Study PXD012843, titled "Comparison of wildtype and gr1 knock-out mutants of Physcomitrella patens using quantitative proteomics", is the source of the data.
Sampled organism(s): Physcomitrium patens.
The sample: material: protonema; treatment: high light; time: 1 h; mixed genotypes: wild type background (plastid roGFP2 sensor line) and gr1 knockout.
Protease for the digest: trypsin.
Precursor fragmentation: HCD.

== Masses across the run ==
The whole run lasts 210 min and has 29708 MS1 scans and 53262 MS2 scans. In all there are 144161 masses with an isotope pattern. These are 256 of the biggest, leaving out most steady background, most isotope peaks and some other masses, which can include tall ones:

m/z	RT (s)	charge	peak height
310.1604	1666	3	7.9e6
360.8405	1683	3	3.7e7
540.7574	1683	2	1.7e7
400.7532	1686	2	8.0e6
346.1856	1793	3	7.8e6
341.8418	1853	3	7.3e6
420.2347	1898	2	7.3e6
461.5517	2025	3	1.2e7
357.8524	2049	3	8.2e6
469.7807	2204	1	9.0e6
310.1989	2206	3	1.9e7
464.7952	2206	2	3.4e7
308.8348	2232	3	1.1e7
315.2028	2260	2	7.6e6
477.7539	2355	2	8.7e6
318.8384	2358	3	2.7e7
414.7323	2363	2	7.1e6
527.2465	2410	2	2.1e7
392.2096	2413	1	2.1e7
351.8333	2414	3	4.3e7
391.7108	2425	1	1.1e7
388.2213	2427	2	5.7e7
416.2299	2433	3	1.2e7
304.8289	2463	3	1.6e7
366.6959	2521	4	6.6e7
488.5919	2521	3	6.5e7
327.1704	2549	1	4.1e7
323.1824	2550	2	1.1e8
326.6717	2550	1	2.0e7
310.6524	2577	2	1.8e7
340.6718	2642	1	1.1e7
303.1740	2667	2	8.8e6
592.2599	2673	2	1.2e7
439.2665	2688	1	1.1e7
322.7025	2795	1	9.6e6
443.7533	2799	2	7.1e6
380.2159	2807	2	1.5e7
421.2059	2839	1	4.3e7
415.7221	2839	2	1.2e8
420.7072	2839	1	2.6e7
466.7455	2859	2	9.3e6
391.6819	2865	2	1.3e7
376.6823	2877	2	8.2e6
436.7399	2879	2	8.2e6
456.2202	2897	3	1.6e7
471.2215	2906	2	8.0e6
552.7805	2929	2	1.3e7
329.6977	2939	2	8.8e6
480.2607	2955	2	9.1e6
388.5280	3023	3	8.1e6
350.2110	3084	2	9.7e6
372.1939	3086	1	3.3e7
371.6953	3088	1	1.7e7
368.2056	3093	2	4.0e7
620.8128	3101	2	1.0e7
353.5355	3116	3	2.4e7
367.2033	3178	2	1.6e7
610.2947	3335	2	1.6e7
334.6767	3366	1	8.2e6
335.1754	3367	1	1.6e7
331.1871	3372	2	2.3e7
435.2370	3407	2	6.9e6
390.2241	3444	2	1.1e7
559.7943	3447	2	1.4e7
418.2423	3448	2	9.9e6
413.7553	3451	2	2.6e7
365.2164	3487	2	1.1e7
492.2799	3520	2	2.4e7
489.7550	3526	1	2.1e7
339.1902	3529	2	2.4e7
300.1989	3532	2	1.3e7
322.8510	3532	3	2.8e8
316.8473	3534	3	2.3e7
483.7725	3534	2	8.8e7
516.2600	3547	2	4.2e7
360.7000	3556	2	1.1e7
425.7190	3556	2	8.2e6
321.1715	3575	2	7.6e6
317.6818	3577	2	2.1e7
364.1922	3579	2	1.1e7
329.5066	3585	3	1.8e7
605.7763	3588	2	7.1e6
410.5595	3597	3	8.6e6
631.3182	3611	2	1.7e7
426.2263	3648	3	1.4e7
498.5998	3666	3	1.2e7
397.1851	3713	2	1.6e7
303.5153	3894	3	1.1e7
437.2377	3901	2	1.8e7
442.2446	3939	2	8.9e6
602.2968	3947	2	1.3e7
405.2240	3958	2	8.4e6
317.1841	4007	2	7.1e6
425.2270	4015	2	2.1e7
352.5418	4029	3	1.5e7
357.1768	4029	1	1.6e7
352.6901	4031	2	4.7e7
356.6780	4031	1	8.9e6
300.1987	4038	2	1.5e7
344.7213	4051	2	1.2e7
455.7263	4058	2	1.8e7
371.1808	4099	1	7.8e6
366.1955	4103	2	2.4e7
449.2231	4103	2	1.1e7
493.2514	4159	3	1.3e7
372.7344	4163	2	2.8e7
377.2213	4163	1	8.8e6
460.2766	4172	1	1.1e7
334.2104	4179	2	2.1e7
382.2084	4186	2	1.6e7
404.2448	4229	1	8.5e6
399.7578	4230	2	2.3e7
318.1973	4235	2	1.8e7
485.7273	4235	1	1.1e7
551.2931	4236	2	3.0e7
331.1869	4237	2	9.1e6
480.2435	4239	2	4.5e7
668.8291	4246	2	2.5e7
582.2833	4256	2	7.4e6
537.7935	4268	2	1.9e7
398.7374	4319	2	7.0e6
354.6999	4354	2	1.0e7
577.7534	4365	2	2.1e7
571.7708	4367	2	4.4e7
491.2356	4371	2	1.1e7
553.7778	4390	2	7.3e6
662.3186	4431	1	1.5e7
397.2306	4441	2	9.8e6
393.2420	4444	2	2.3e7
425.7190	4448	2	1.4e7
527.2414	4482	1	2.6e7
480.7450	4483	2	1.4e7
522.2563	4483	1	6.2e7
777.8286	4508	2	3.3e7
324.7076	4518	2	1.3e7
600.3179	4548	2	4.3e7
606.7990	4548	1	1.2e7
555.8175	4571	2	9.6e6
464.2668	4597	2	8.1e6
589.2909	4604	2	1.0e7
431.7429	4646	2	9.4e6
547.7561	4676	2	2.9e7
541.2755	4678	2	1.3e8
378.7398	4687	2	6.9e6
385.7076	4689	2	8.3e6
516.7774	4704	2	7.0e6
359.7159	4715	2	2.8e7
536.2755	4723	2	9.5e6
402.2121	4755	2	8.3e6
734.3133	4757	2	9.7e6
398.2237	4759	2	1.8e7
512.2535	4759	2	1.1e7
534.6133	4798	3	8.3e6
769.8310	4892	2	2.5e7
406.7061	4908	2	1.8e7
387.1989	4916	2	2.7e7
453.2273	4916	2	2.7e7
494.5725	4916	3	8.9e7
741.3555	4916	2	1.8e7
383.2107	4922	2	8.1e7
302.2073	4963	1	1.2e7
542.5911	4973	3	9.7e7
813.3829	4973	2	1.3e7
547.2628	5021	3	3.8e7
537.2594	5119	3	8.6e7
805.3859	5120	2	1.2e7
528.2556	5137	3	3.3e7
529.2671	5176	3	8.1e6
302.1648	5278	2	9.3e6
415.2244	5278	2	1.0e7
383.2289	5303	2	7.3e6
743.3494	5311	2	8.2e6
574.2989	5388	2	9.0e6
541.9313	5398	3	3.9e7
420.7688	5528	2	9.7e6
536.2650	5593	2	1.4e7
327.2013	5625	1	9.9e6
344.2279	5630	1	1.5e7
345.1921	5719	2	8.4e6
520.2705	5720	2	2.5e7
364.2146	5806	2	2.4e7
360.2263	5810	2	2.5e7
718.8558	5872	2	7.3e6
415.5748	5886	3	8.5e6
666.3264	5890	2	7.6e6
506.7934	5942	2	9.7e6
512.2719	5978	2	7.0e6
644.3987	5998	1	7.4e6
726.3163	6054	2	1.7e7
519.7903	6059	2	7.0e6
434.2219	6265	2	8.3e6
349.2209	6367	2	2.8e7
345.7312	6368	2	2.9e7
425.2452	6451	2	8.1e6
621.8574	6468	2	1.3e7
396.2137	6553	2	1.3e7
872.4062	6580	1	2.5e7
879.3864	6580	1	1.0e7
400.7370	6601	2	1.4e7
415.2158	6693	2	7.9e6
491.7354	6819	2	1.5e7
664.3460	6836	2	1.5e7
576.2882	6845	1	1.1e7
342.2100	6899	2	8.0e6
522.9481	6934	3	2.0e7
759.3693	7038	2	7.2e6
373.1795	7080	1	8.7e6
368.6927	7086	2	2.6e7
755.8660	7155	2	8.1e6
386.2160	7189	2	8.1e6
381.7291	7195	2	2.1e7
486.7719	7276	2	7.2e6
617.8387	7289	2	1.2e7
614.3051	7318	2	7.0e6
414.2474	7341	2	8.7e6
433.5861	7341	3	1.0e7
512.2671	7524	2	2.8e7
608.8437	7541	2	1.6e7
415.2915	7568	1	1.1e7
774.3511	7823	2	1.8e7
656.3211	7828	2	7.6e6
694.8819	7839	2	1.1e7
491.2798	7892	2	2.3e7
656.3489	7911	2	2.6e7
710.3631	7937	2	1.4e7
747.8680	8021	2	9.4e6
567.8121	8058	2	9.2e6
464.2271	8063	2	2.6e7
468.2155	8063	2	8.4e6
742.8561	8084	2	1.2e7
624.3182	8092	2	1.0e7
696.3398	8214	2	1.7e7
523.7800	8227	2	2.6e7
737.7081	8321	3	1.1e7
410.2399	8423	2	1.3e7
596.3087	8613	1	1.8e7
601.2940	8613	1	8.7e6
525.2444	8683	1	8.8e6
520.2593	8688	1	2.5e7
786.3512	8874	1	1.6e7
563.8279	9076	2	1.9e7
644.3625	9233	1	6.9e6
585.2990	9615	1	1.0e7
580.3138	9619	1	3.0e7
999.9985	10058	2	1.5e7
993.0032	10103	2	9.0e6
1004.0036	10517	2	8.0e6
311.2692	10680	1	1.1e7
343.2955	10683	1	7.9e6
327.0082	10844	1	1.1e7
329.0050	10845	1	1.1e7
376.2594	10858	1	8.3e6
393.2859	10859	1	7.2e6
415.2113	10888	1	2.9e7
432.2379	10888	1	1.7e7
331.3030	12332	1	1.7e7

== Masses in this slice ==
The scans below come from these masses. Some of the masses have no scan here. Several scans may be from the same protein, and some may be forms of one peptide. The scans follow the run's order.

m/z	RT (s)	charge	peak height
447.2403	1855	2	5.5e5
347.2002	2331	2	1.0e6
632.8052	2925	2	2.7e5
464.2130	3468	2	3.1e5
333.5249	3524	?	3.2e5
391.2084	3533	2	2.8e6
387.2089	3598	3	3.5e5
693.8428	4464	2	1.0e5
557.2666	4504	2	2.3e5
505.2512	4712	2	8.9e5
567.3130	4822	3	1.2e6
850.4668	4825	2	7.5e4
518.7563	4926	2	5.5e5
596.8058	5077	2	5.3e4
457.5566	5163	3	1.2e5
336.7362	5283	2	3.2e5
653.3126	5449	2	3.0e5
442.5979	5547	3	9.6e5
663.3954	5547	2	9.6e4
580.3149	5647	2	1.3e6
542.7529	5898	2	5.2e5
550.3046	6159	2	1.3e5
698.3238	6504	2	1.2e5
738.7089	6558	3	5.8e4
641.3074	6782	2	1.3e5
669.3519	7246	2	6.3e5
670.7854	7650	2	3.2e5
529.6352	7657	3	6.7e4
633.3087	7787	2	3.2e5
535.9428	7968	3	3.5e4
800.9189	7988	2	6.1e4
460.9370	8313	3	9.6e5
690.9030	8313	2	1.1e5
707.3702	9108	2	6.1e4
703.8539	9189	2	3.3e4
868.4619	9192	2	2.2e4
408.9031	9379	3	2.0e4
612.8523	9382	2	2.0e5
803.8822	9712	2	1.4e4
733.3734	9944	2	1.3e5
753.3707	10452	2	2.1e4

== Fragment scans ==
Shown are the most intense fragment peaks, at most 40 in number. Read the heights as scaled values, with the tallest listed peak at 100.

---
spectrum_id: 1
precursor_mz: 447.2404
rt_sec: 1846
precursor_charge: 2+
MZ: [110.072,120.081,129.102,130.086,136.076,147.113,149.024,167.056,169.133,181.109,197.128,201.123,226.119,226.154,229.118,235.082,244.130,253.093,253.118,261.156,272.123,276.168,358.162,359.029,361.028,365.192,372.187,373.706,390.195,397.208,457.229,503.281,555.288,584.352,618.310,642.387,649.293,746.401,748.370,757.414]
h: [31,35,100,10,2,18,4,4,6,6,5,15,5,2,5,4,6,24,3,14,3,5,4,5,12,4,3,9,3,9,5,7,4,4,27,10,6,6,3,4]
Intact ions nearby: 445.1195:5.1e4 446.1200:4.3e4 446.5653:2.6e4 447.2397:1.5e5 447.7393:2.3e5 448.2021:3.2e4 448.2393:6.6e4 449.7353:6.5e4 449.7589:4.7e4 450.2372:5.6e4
Marked peaks: 147.113 = y1 +K; 261.156 = y2 +N; 390.195 = y3 +E; 503.281 = y4 +L; 618.310 = y5 +D; 746.401 = y6 +K; 373.706 = y6^2; 276.168 = b2 +FK; 129.102 = y1-H2O; 130.086 = y1-NH3; 244.130 = y2-NH3; 372.187 = y3-H2O; 365.192 = y6-NH3^2; 358.162 = int(DLE); 120.081 = imm F
Leading candidate: FKDLENK (confidence 99%)

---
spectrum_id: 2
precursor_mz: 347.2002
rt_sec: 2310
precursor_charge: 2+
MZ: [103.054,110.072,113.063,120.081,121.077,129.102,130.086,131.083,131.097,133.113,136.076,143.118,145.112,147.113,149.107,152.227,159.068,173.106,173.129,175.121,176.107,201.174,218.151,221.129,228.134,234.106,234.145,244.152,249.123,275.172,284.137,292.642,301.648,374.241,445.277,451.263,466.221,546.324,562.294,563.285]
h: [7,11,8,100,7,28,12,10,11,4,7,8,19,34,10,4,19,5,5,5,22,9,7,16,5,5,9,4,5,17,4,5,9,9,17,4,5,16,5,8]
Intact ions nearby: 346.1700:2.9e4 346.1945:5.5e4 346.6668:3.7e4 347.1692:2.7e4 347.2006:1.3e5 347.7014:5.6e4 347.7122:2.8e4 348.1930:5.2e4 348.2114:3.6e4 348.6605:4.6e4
Marked peaks: 147.113 = y1 +K; 218.151 = y2 +A; 275.172 = y3 +G; 374.241 = y4 +V; 445.277 = y5 +A; 546.324 = y6 +T; 249.123 = b2 +FT; 129.102 = y1-H2O; 130.086 = y1-NH3; 221.129 = a2; 228.134 = int(AVG); 120.081 = imm F
Leading candidate: FTAVGAK (confidence 99%)

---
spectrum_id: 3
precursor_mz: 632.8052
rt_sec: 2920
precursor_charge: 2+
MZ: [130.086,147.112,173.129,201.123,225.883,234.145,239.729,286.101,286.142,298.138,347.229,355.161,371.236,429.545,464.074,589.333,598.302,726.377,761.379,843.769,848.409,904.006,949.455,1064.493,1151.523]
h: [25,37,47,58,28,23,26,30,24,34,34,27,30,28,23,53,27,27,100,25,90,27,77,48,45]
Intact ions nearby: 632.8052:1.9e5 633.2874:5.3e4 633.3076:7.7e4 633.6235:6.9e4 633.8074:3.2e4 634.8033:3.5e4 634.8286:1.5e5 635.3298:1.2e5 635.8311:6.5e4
Marked peaks: 147.112 = y1 +K; 589.333 = y6; 761.379 = y8 +GD; 848.409 = y9 +S; 949.455 = y10 +T; 1064.493 = y11 +D; 1151.523 = y12 +S; 201.123 = b2 +LS; 130.086 = y1-NH3; 298.138 = b3-H2O; 173.129 = a2
Leading candidate: LSDTSGDSGANLK (confidence 99%)

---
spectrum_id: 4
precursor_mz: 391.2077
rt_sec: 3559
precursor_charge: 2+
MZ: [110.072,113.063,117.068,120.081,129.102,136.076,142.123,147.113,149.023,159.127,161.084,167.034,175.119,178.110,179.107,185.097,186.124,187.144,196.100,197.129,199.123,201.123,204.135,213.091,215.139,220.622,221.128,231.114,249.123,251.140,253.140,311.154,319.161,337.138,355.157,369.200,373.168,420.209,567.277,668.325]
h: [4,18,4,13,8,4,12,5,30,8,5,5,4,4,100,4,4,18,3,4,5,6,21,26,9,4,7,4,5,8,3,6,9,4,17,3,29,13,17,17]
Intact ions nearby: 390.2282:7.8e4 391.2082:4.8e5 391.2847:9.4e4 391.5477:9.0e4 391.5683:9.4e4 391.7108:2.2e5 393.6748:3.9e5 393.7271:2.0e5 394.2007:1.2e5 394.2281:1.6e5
Marked peaks: 147.113 = y1 +K; 204.135 = y2 +G; 319.161 = y3 +D; 420.209 = y4 +T; 567.277 = y5 +F; 668.325 = y6 +T; 215.139 = b2 +IT; 129.102 = y1-H2O; 186.124 = y2-H2O; 197.129 = b2-H2O; 187.144 = a2; 120.081 = imm F
Leading candidate: ITFTDGK (confidence 99%)

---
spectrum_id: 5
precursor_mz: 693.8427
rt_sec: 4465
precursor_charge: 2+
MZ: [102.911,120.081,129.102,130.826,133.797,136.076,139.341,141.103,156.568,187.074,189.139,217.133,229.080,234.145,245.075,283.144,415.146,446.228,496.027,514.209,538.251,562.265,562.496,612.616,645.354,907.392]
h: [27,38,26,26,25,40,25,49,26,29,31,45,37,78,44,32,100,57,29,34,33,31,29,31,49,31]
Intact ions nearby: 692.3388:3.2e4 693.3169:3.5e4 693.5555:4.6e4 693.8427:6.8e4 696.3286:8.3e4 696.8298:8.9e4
Marked peaks: 234.145 = y2 +SK; 446.228 = y4 +PD; 645.354 = y6 +AK; 229.080 = b2 +(+42.01)-AD; 415.146 = b4 +EG; 514.209 = b5 +V; 129.102 = y1-H2O
Leading candidate: (+42.01)-ADEGVEVAKPDSK (confidence 99%)

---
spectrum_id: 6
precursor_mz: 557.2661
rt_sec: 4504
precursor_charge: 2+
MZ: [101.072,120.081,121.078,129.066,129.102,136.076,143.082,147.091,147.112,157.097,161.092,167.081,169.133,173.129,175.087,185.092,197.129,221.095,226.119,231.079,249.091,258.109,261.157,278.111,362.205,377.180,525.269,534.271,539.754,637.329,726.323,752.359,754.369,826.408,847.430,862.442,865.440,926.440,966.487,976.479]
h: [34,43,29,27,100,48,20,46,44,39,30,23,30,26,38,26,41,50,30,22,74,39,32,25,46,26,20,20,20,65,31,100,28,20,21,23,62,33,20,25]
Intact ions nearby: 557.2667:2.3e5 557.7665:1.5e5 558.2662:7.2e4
Marked peaks: 147.112 = y1 +K; 261.157 = y2 +N; 362.205 = y3 +T; 637.329 = y5 +FQ; 752.359 = y6 +D; 865.440 = y7 +L; 966.487 = y8 +T; 249.091 = b2 +M(+15.99)T; 129.102 = y1-H2O; 847.430 = y7-H2O; 185.092 = b2-CH4SO; 231.079 = b2-H2O; 221.095 = a2; 525.269 = p-CH4SO^2; 377.180 = int(FQT); 101.072 = imm Q; 120.081 = imm F
Leading candidate: M(+15.99)TLDFQTNK (confidence 99%)

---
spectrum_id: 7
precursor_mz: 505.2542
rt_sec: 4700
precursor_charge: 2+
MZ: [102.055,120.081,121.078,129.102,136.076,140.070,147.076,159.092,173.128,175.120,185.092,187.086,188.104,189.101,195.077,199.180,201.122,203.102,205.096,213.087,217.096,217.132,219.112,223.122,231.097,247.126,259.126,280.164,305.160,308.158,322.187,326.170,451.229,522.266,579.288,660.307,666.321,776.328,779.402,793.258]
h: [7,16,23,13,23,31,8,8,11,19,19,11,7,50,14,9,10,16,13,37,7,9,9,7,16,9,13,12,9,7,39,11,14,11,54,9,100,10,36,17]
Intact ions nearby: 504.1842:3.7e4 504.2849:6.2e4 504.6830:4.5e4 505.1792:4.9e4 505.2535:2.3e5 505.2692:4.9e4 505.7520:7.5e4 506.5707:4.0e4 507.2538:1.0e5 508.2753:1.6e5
Marked peaks: 175.120 = y1 +R; 322.187 = y2 +F; 451.229 = y3 +E; 522.266 = y4 +A; 579.288 = y5 +G; 666.321 = y6 +S; 779.402 = y7 +L; 231.097 = b2 +ET; 305.160 = y2-NH3; 213.087 = b2-H2O; 326.170 = b3-H2O; 102.055 = a1; 203.102 = a2; 173.128 = int(LS-CO); 201.122 = int(LS); 120.081 = imm F
Leading candidate: ETLSGAEFR (confidence 99%)

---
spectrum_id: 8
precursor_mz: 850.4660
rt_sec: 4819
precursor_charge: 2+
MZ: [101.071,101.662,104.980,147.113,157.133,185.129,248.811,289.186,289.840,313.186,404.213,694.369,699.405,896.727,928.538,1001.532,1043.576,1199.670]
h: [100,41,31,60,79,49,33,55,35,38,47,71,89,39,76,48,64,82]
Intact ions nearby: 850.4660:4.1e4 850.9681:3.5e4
Marked peaks: 147.113 = y1 +K; 289.186 = y3 +AA; 404.213 = y4 +D; 699.405 = y7 +PVV; 928.538 = y9 +TK; 1043.576 = y10 +D; 1199.670 = y12 +GV; 694.369 = y14^2 +ST; 185.129 = b2 +AL; 313.186 = b3 +Q; 1001.532 = b10; 157.133 = a2; 101.071 = imm Q
Leading candidate: ALQSTGVDTKPVVDAAK (confidence 99%)

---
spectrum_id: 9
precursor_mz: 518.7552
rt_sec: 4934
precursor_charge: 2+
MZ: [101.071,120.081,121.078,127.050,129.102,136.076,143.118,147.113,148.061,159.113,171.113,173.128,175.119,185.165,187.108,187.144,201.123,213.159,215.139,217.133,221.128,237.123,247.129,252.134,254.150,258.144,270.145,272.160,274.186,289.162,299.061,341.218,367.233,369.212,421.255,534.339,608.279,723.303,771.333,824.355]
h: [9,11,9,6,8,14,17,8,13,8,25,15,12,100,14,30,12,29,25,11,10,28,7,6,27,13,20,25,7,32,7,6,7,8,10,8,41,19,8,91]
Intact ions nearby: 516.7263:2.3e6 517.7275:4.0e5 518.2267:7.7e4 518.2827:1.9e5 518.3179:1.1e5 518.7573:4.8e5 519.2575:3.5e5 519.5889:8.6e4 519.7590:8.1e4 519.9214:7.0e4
Marked peaks: 175.119 = y1 +R; 289.162 = y3 +GG; 608.279 = y6 +GFD; 723.303 = y7 +D; 824.355 = y8 +T; 213.159 = b2 +VI; 185.165 = a2; 187.144 = int(IT-CO); 215.139 = int(IT); 120.081 = imm F
Leading candidate: VITDGFDGGR (confidence 99%)

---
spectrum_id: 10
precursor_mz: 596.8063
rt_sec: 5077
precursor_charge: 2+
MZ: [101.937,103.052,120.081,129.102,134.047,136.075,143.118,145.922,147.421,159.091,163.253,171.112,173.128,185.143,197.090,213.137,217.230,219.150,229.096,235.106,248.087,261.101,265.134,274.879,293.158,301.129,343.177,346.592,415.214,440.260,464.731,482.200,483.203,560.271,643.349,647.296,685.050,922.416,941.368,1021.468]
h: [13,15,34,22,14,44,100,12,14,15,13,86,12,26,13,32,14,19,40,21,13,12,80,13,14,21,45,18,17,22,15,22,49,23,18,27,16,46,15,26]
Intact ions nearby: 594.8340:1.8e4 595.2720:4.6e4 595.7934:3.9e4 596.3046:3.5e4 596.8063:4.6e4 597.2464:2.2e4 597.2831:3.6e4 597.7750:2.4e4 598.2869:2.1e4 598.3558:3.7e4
Marked peaks: 134.047 = y1 +D; 560.271 = y5; 647.296 = y6 +S; 922.416 = y8 +FQ; 171.112 = b2 +GI; 143.118 = a2; 120.081 = imm F
Leading candidate: GIVFQSPSNKD picked at isotope +1 (confidence 98%)

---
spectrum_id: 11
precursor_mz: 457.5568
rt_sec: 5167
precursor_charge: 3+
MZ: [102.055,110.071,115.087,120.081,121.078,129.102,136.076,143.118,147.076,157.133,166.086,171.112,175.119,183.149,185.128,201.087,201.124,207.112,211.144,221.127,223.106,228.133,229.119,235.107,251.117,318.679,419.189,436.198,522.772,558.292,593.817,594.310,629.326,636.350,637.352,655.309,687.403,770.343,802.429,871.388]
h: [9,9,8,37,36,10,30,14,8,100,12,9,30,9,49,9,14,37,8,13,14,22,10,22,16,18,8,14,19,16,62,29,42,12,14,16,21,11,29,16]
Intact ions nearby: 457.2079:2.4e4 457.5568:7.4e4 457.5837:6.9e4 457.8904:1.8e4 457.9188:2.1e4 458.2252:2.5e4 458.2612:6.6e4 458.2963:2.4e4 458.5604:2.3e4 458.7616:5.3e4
Marked peaks: 175.119 = y1 +R; 419.189 = y3 +ED; 655.309 = y5 +HV; 770.343 = y6 +D; 871.388 = y7 +T; 436.198 = y7^2; 185.128 = b2 +AL; 251.117 = y4-NH3^2; 157.133 = a2; 102.055 = imm E; 110.071 = imm H
Leading candidate: ALDSLTDHVEDR (confidence 99%)

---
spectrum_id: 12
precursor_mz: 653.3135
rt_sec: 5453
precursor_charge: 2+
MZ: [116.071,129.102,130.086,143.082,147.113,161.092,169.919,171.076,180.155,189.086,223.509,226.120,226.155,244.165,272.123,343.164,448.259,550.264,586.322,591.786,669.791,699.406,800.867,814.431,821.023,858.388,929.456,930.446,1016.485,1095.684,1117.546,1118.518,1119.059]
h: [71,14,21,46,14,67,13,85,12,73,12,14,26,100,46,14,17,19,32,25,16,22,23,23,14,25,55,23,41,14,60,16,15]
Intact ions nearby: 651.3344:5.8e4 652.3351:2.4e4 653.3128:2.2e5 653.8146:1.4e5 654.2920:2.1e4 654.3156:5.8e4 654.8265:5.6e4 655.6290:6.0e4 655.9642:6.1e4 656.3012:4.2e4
Marked peaks: 147.113 = y1 +K; 244.165 = y2 +P; 586.322 = y5 +DNL; 699.406 = y6 +L; 814.431 = y7 +D; 929.456 = y8 +D; 1016.485 = y9 +S; 1117.546 = y10 +T; 189.086 = b2 +ST; 129.102 = y1-H2O; 130.086 = y1-NH3; 226.155 = y2-H2O; 550.264 = y10-H2O^2; 171.076 = b2-H2O; 272.123 = b3-H2O; 161.092 = a2; 343.164 = int(LDN)
Leading candidate: STTSDDLDNLPK (confidence 99%)

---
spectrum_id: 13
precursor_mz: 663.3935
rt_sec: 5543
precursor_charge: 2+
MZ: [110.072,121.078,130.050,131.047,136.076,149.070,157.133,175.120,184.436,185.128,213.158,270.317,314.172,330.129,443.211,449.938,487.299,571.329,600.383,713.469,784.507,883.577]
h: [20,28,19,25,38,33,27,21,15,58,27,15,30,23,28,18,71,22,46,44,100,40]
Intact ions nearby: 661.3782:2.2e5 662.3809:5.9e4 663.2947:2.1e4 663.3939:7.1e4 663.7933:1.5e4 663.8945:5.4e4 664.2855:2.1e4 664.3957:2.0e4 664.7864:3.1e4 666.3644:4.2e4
Marked peaks: 175.120 = y1 +R; 487.299 = y4 +PSK; 600.383 = y5 +I; 713.469 = y6 +I; 784.507 = y7 +A; 883.577 = y8 +V; 571.329 = y10^2 +EE; 185.128 = b2 +IA; 314.172 = b3 +E; 443.211 = b4 +E; 157.133 = a2; 330.129 = int(AEE)
Leading candidate: IAEEVAIIPSKR (confidence 99%)

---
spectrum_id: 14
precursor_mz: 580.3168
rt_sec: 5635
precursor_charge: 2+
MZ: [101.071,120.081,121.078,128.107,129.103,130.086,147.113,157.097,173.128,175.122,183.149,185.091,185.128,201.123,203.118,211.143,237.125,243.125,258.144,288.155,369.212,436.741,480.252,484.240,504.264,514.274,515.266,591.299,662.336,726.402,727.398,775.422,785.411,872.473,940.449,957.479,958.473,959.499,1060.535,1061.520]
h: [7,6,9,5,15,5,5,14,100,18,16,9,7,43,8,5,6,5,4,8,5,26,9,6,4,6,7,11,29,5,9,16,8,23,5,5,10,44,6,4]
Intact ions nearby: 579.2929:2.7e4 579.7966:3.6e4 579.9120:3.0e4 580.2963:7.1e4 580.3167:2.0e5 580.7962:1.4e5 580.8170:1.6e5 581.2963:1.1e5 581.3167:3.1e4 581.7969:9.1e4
Marked peaks: 147.113 = y1 +K; 504.264 = y4 +DLE; 591.299 = y5 +S; 662.336 = y6 +A; 775.422 = y7 +I; 872.473 = y8 +P; 436.741 = y8^2; 959.499 = y9 +S; 480.252 = y9^2; 201.123 = b2 +TV; 288.155 = b3 +S; 129.103 = y1-H2O; 130.086 = y1-NH3; 258.144 = y2-H2O; 173.128 = a2; 157.097 = int(SP-CO); 183.149 = int(PI-CO); 185.091 = int(SP); 185.128 = int(IA); 211.143 = int(PI); 369.212 = int(SPIA); 484.240 = int(PIASD)
Leading candidate: TVSPIASDLEK (confidence 99%)

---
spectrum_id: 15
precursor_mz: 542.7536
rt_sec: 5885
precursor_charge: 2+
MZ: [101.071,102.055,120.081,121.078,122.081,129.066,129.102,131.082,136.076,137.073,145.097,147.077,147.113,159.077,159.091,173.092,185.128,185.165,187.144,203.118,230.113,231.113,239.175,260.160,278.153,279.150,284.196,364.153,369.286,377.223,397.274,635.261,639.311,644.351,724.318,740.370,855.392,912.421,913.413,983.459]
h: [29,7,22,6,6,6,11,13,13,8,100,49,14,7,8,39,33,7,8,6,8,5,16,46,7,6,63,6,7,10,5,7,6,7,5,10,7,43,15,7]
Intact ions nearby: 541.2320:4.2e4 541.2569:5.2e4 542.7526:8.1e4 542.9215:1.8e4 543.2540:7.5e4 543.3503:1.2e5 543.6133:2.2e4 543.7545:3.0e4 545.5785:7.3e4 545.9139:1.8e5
Marked peaks: 147.113 = y1 +K; 278.153 = y2 +M; 377.223 = y3 +V; 639.311 = y5 +FD; 740.370 = y6 +T; 855.392 = y7 +D; 912.421 = y8 +G; 983.459 = y9 +A; 173.092 = b2 +TA; 230.113 = b3 +G; 129.102 = y1-H2O; 145.097 = a2; 101.071 = int(AG-CO); 129.066 = int(AG); 364.153 = int(DTF); 120.081 = imm F
Leading candidate: TAGDTFDVMK (confidence 99%)

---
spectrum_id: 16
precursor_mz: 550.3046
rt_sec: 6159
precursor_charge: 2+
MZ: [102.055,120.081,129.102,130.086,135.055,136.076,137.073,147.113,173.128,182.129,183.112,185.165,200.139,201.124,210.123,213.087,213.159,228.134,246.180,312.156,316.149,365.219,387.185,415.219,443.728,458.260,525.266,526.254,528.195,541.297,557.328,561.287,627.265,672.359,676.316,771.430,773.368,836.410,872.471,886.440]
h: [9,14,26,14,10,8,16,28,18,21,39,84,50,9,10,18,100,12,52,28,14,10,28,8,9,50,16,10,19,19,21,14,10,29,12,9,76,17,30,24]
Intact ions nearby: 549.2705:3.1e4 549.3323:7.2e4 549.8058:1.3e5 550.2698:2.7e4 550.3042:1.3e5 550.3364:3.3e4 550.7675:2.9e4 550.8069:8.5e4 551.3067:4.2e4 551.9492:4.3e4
Marked peaks: 147.113 = y1 +K; 246.180 = y2 +V; 458.260 = y4 +PD; 557.328 = y5 +V; 672.359 = y6 +D; 771.430 = y7 +V; 872.471 = y8 +T; 228.134 = b2 +QV; 129.102 = y1-H2O; 130.086 = y1-NH3; 210.123 = b2-H2O; 312.156 = b3-NH3; 525.266 = b5-H2O; 526.254 = b5-NH3; 836.410 = b8-H2O; 200.139 = a2; 541.297 = p-H2O^2; 316.149 = int(TVD); 415.219 = int(VTVD)
Leading candidate: QVTVDVPDVK (confidence 99%)

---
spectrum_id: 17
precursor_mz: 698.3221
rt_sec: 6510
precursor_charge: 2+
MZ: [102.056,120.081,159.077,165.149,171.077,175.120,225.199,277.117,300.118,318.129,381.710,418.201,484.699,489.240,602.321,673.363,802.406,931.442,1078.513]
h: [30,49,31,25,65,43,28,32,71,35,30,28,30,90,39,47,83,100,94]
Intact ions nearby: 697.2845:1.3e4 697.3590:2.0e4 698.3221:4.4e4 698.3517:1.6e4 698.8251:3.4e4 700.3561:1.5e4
Marked peaks: 175.120 = y1 +R; 418.201 = y4 +GGE; 489.240 = y5 +A; 602.321 = y6 +I; 673.363 = y7 +A; 802.406 = y8 +E; 931.442 = y9 +E; 1078.513 = y10 +F; 318.129 = b3 +STE; 171.077 = b2-H2O; 300.118 = b3-H2O; 277.117 = int(EF); 102.056 = imm E; 120.081 = imm F
Leading candidate: STEFEEAIAGGER (confidence 99%)

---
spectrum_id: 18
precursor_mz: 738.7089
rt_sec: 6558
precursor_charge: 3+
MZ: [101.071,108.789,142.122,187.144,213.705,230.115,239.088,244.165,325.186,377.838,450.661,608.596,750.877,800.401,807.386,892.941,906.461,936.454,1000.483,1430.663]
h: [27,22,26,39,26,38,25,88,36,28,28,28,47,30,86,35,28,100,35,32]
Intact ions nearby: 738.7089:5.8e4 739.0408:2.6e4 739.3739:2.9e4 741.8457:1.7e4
Marked peaks: 244.165 = y2 +PK; 807.386 = y7; 906.461 = y8 +V; 750.877 = y14^2; 800.401 = y15^2 +V; 892.941 = y17^2 +GQ; 936.454 = y18^2 +S; 1000.483 = y19^2 +Q; 325.186 = b3-H2O; 187.144 = a2; 230.115 = int(TQ); 101.071 = imm Q
Leading candidate: ITQSGQVAGIESHVPSYSEPK (confidence 90%)

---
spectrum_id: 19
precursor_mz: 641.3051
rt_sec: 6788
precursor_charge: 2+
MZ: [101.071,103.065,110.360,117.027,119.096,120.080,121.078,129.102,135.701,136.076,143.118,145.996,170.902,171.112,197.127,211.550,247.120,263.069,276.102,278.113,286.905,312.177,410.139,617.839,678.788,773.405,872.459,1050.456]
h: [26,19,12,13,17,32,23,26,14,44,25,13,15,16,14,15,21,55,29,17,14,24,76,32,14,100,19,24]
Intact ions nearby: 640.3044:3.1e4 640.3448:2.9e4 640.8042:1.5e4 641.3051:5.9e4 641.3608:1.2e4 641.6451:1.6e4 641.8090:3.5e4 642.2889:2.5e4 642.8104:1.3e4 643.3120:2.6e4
Marked peaks: 773.405 = y7; 872.459 = y8 +V; 263.069 = b2 +M(+15.99)D; 410.139 = b3 +F; 129.102 = y1-H2O; 120.080 = imm F
Leading candidate: M(+15.99)DFVPEESAIK (confidence 90%)

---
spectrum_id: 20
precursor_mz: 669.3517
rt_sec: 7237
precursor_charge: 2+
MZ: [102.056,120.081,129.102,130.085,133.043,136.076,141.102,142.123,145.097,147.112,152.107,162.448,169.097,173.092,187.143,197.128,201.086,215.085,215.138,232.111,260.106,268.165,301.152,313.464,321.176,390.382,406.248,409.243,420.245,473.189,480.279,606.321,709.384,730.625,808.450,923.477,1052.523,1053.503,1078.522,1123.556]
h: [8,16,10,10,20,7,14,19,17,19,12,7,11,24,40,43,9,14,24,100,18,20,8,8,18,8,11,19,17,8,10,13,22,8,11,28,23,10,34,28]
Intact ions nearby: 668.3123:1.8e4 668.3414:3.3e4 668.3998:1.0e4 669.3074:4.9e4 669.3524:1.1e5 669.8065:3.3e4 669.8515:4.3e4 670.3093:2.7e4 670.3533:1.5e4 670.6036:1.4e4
Marked peaks: 147.112 = y1 +K; 409.243 = y3 +YV; 480.279 = y4 +A; 709.384 = y6 +TQ; 808.450 = y7 +V; 923.477 = y8 +D; 1052.523 = y9 +E; 1123.556 = y10 +A; 215.138 = b2 +LT; 129.102 = y1-H2O; 130.085 = y1-NH3; 197.128 = b2-H2O; 268.165 = b3-H2O; 187.143 = a2; 145.097 = int(TA-CO); 173.092 = int(TA); 201.086 = int(AE); 102.056 = imm E; 136.076 = imm Y
Leading candidate: LTAEDVTQAYVK (confidence 99%)

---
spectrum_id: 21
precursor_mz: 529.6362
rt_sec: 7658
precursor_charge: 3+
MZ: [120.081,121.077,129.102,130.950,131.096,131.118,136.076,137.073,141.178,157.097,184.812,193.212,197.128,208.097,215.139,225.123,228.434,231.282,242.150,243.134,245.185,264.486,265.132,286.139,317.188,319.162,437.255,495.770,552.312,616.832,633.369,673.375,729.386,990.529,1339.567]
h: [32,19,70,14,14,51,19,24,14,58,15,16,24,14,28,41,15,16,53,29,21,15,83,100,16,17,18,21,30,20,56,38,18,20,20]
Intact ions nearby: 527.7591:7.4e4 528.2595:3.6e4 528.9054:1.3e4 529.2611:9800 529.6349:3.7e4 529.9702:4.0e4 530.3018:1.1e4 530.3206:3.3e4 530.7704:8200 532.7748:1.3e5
Marked peaks: 633.369 = y5; 317.188 = y5^2; 990.529 = y9; 495.770 = y9^2; 552.312 = y10^2 +L; 616.832 = y11^2 +E; 673.375 = y12^2 +L; 242.150 = b2 +LQ; 225.123 = b2-NH3; 136.076 = imm Y
Leading candidate: LQLELGGKDPVYVR (confidence 90%)

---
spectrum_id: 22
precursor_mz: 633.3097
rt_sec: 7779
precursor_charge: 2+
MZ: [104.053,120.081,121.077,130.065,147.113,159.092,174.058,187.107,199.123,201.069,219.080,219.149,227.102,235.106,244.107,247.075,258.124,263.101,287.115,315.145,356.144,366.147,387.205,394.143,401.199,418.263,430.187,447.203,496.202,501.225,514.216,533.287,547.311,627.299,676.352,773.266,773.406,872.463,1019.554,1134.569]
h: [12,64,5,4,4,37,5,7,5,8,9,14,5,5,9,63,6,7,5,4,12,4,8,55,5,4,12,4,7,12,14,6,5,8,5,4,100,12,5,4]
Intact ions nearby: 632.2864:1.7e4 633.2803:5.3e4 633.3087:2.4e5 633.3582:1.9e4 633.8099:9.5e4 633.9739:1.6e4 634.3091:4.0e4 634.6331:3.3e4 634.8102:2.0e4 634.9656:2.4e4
Compared with scan 19, the neutral mass is about 15.99 Da lighter. Shared peaks include scan 19's y7 and y8. Shifted by that mass: scan 19's b2 to 247.075, b3 to 394.143.
Marked peaks: 147.113 = y1 +K; 418.263 = y4 +SAI; 547.311 = y5 +E; 676.352 = y6 +E; 773.406 = y7 +P; 387.205 = y7^2; 872.463 = y8 +V; 1134.569 = y10 +DF; 247.075 = b2 +MD; 394.143 = b3 +F; 219.080 = a2; 366.147 = a3; 227.102 = int(PE); 235.106 = int(DF-CO); 263.101 = int(DF); 356.144 = int(PEE); 514.216 = int(PEESA); 627.299 = int(PEESAI); 104.053 = imm M; 120.081 = imm F
Leading candidate: MDFVPEESAIK (confidence 99%)

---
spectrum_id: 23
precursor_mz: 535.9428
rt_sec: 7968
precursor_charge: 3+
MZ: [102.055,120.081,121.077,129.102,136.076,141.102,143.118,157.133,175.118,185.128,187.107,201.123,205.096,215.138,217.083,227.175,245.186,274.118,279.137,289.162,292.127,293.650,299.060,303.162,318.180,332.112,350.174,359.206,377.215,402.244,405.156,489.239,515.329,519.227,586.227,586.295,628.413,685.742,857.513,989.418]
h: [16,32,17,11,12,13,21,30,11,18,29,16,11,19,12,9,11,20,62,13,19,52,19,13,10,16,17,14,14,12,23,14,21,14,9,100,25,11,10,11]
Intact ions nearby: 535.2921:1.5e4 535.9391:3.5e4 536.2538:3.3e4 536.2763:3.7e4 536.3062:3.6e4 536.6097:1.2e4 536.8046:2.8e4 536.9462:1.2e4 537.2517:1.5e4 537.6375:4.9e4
Marked peaks: 175.118 = y1 +R; 289.162 = y2 +N; 489.239 = y4 +AE; 586.295 = y5 +P; 293.650 = y5^2; 185.128 = b2 +AI; 157.133 = a2; 102.055 = imm E; 136.076 = imm Y
Leading candidate: AILSEYTEIPAENR (confidence 90%)

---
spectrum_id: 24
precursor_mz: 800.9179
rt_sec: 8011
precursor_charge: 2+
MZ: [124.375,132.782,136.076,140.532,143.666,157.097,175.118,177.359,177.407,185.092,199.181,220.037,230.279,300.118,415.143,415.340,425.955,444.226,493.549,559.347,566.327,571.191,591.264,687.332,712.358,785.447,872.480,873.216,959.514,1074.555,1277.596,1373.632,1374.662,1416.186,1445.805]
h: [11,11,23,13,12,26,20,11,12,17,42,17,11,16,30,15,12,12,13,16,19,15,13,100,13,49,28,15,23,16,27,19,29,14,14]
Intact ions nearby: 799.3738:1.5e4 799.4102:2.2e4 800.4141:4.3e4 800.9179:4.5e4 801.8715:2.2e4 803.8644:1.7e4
Marked peaks: 175.118 = y1 +R; 559.347 = y5; 785.447 = y7 +PE; 872.480 = y8 +S; 959.514 = y9 +S; 1074.555 = y10 +D; 1373.632 = y13 +PSD; 687.332 = y13^2; 199.181 = a2; 157.097 = int(PS-CO); 185.092 = int(PS); 300.118 = int(PSD); 415.143 = int(PSDD)
Leading candidate: LIPSDDSSPELSALR picked at isotope +1 (confidence 99%)

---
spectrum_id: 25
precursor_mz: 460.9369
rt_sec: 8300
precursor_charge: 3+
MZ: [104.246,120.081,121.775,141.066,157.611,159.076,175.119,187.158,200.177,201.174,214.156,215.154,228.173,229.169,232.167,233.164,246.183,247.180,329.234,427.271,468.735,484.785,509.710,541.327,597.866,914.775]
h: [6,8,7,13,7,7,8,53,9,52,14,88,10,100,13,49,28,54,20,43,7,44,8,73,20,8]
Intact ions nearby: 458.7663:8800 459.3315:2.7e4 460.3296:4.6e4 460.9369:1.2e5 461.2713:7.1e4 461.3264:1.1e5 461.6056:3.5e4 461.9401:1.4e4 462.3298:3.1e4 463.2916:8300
Marked peaks: 175.119 = y1 +R; 427.271 = y8^2; 484.785 = y9^2 +D; 541.327 = y10^2 +L; 597.866 = y11^2 +I; 159.076 = a2
Leading candidate: ADILDAALLRPGR (confidence 90%)

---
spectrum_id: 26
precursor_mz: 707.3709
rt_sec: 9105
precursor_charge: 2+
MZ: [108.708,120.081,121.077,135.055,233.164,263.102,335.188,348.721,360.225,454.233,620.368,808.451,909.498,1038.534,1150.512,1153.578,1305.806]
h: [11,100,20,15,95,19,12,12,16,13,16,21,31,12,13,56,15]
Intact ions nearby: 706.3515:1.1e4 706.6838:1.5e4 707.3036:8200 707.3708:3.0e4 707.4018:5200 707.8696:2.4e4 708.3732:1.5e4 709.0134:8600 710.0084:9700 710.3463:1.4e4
Marked peaks: 360.225 = y4; 620.368 = y6 +FL; 808.451 = y8 +ST; 909.498 = y9 +T; 1038.534 = y10 +E; 1153.578 = y11 +D; 1150.512 = b11-H2O; 233.164 = a2; 263.102 = int(FD); 120.081 = imm F
Leading candidate: LFDETSTFLGGVK (confidence 99%)

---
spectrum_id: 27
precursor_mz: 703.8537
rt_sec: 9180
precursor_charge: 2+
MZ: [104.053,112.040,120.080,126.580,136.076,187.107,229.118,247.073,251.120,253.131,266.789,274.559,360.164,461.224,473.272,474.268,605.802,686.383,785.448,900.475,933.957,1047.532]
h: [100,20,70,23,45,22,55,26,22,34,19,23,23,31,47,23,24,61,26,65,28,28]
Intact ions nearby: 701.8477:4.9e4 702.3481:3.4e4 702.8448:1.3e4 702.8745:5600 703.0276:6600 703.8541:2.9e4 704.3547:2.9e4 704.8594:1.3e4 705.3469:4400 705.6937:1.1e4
Marked peaks: 473.272 = y5; 686.383 = y7 +VN; 785.448 = y8 +V; 900.475 = y9 +D; 1047.532 = y10 +F; 229.118 = b2 +LD; 360.164 = b3 +M; 187.107 = y2-NH3; 247.073 = int(DM); 104.053 = imm M; 120.080 = imm F
Leading candidate: LDMFDVVNPATGK (confidence 99%)

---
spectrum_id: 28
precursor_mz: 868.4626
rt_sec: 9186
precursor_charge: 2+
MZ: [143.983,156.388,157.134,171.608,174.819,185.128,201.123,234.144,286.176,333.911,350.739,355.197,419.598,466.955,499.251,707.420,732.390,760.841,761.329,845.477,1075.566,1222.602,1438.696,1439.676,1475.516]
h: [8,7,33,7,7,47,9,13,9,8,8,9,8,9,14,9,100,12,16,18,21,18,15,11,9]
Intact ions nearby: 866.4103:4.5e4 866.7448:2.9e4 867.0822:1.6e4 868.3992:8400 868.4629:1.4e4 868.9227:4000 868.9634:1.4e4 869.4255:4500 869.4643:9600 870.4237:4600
Marked peaks: 234.144 = y2 +SK; 732.390 = y7; 845.477 = y8 +I; 1075.566 = y10 +TE; 1438.696 = y13 +SEF; 185.128 = b2 +AI; 157.134 = a2; 201.123 = int(LS); 499.251 = int(PSSNL)
Leading candidate: AILSEFTEIPSSNLSK (confidence 90%)

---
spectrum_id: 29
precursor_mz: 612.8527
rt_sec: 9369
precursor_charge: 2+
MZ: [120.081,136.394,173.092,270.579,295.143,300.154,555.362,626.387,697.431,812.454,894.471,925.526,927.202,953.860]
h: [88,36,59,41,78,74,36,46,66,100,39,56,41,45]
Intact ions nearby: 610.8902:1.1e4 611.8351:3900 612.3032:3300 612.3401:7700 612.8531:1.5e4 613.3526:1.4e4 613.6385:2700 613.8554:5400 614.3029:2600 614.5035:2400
Marked peaks: 173.092 = y2 +PG; 555.362 = y5 +LLR; 626.387 = y6 +A; 697.431 = y7 +A; 812.454 = y8 +D; 925.526 = y9 +L; 300.154 = b3 +ADI
Leading candidate: ADILDAALLRPG (confidence 99%)

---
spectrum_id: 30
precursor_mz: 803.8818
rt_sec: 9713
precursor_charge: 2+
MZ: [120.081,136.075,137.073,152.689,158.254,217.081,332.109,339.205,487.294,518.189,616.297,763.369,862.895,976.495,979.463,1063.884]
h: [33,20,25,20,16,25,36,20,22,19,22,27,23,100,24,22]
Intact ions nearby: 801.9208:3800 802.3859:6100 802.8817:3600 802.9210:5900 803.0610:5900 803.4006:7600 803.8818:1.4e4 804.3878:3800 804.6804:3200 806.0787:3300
Marked peaks: 487.294 = y5; 976.495 = y9; 217.081 = b2 +SE; 332.109 = b3 +D; 518.189 = b4 +W
Leading candidate: SEDWITLC(+57.02)DALGAR (confidence 90%)

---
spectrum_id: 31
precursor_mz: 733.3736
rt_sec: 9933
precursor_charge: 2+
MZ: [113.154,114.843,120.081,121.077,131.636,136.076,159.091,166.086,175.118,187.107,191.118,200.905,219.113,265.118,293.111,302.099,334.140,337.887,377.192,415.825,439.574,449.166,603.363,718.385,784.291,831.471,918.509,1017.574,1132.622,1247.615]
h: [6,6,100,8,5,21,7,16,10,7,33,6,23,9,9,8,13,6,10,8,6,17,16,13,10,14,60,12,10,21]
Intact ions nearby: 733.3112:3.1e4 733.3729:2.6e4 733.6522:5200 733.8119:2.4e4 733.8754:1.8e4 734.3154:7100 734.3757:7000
Marked peaks: 175.118 = y1 +R; 377.192 = y3 +AM; 603.363 = y5 +II; 718.385 = y6 +D; 831.471 = y7 +L; 918.509 = y8 +S; 1017.574 = y9 +V; 1132.622 = y10 +D; 1247.615 = y11 +D; 219.113 = b2 +FA; 334.140 = b3 +D; 449.166 = b4 +D; 191.118 = a2; 187.107 = int(VS); 302.099 = int(ADD); 120.081 = imm F
Leading candidate: FADDVSLDIIAMR (confidence 99%)

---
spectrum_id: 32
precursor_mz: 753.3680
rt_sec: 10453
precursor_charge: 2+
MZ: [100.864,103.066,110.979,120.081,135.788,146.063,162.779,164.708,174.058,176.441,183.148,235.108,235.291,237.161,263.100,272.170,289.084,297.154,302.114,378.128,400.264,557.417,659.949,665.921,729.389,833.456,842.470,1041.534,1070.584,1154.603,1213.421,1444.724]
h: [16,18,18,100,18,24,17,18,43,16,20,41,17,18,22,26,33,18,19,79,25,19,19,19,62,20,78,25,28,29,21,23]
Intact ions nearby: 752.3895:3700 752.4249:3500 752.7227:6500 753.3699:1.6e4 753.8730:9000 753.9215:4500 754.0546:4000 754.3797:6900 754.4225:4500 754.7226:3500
Marked peaks: 272.170 = y2 +PR; 400.264 = y3 +K; 729.389 = y6 +DDV; 842.470 = y7 +I; 1070.584 = y9 +DI; 174.058 = b1 +(+42.01)-M; 289.084 = b2 +D; 146.063 = a1; 235.108 = int(DF-CO); 263.100 = int(DF); 378.128 = int(DFD); 120.081 = imm F
Leading candidate: (+42.01)-MDFDIIDDVKPR (confidence 99%)

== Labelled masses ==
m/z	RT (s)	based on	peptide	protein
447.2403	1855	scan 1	FKDLENK	rps2
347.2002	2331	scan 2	FTAVGAK	AAA+ ATPase domain-containing protein (A0A2K1JRS8)
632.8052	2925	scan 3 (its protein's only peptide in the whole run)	LSDTSGDSGANLK	V-type proton ATPase subunit G (A9RRP0) (rests on one peptide)
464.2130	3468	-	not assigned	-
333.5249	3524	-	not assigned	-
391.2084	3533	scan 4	ITFTDGK	Dirigent protein (A0A2K1JFW9)
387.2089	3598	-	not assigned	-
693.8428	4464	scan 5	(+42.01)-ADEGVEVAKPDSK	Nascent polypeptide-associated complex subunit alpha-like UBA domain-containing protein (A9TLH0)
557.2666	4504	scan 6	M(+15.99)TLDFQTNK	40S ribosomal protein S17 (A0A7I4EE61)
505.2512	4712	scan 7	ETLSGAEFR	AAA+ ATPase domain-containing protein (A0A2K1JRS8)
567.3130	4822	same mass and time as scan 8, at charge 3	ALQSTGVDTKPVVDAAK	Rhodanese domain-containing protein (A0A2K1JG14)
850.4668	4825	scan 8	ALQSTGVDTKPVVDAAK	Rhodanese domain-containing protein (A0A2K1JG14)
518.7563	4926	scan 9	VITDGFDGGR	Rhodanese domain-containing protein (A0A2K1JG14)
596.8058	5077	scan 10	GIVFQSPSNKD picked at isotope +1	Aldehyde dehydrogenase domain-containing protein (A0A2K1IFB9)
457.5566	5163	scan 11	ALDSLTDHVEDR	Nascent polypeptide-associated complex subunit alpha-like UBA domain-containing protein (A9TLH0)
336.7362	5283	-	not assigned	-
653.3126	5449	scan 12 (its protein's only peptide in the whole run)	STTSDDLDNLPK	ER lumen protein retaining receptor (A9TPH1) (rests on one peptide)
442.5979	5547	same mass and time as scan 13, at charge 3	IAEEVAIIPSKR	40S ribosomal protein S17 (A0A7I4EE61)
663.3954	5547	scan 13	IAEEVAIIPSKR	40S ribosomal protein S17 (A0A7I4EE61)
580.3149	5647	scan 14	TVSPIASDLEK	Rhodanese domain-containing protein (A0A2K1JG14)
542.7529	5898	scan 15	TAGDTFDVMK	Rhodanese domain-containing protein (A0A2K1JG14)
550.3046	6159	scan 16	QVTVDVPDVK	a variant or close relative of AAA+ ATPase domain-containing protein (A0A2K1JRS8)
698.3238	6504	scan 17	STEFEEAIAGGER	Sec16 Sec23-binding domain-containing protein (A0A2K1LA85)
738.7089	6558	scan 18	ITQSGQVAGIESHVPSYSEPK	Sec16 Sec23-binding domain-containing protein (A0A2K1LA85)
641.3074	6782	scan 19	M(+15.99)DFVPEESAIK	40S ribosomal protein S17 (A0A7I4EE61)
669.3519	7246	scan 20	LTAEDVTQAYVK	Rhodanese domain-containing protein (A0A2K1JG14)
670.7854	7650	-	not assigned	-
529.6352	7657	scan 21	LQLELGGKDPVYVR	Aldehyde dehydrogenase domain-containing protein (A0A2K1IFB9)
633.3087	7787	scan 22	MDFVPEESAIK	40S ribosomal protein S17 (A0A7I4EE61)
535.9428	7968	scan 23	AILSEYTEIPAENR	AAA+ ATPase domain-containing protein (A0A2K1JRS8)
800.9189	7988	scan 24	LIPSDDSSPELSALR picked at isotope +1	Sec16 Sec23-binding domain-containing protein (A0A2K1LA85)
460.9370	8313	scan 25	ADILDAALLRPGR	AAA+ ATPase domain-containing protein (A0A2K1JRS8)
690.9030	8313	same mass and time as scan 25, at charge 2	ADILDAALLRPGR	AAA+ ATPase domain-containing protein (A0A2K1JRS8)
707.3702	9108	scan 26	LFDETSTFLGGVK	Sec16 Sec23-binding domain-containing protein (A0A2K1LA85)
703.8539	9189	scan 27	LDMFDVVNPATGK	Aldehyde dehydrogenase domain-containing protein (A0A2K1IFB9)
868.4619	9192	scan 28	AILSEFTEIPSSNLSK	a variant or close relative of AAA+ ATPase domain-containing protein (A0A2K1JRS8)
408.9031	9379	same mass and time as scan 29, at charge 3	ADILDAALLRPG	AAA+ ATPase domain-containing protein (A0A2K1JRS8)
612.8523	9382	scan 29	ADILDAALLRPG	AAA+ ATPase domain-containing protein (A0A2K1JRS8)
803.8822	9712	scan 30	SEDWITLC(+57.02)DALGAR	Sec16 Sec23-binding domain-containing protein (A0A2K1LA85)
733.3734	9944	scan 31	FADDVSLDIIAMR	AAA+ ATPase domain-containing protein (A0A2K1JRS8)
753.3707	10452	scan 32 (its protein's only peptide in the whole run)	(+42.01)-MDFDIIDDVKPR	Myb-like domain-containing protein (A9SFB8) (rests on one peptide)

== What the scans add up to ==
- Scans 2, 7, 16, 23, 25, 28, 29 and 31: 8 peptides of AAA+ ATPase domain-containing protein (LOC112289611, A0A2K1JRS8) or of its close relatives.
- Scans 5 and 11: 2 peptides of Nascent polypeptide-associated complex subunit alpha-like UBA domain-containing protein (LOC112292191, A9TLH0). These scans cover residues 2-14 and 22-33 of its 109 residues.
- Scans 6, 13, 19 and 22: 3 peptides of 40S ribosomal protein S17 (LOC112285098, A0A7I4EE61). These scans cover residues 47-55, 57-68 and 105-115 of its 167 residues.
- Scans 8, 9, 14, 15 and 20: 5 peptides of Rhodanese domain-containing protein (LOC112291749, A0A2K1JG14). These scans cover residues 80-91, 102-111, 142-152, 157-173 and 351-360 of its 398 residues.
- Scans 10, 21 and 27: 3 peptides of Aldehyde dehydrogenase domain-containing protein (LOC112276902, A0A2K1IFB9). These scans cover residues 31-43, 257-270 and 484-494 of its 494 residues.
- Scans 17, 18, 24, 26 and 30: 5 peptides of Sec16 Sec23-binding domain-containing protein (LOC112283956, A0A2K1LA85). These scans cover residues 419-431, 677-690, 783-797, 800-820 and 1070-1082 of its 1166 residues.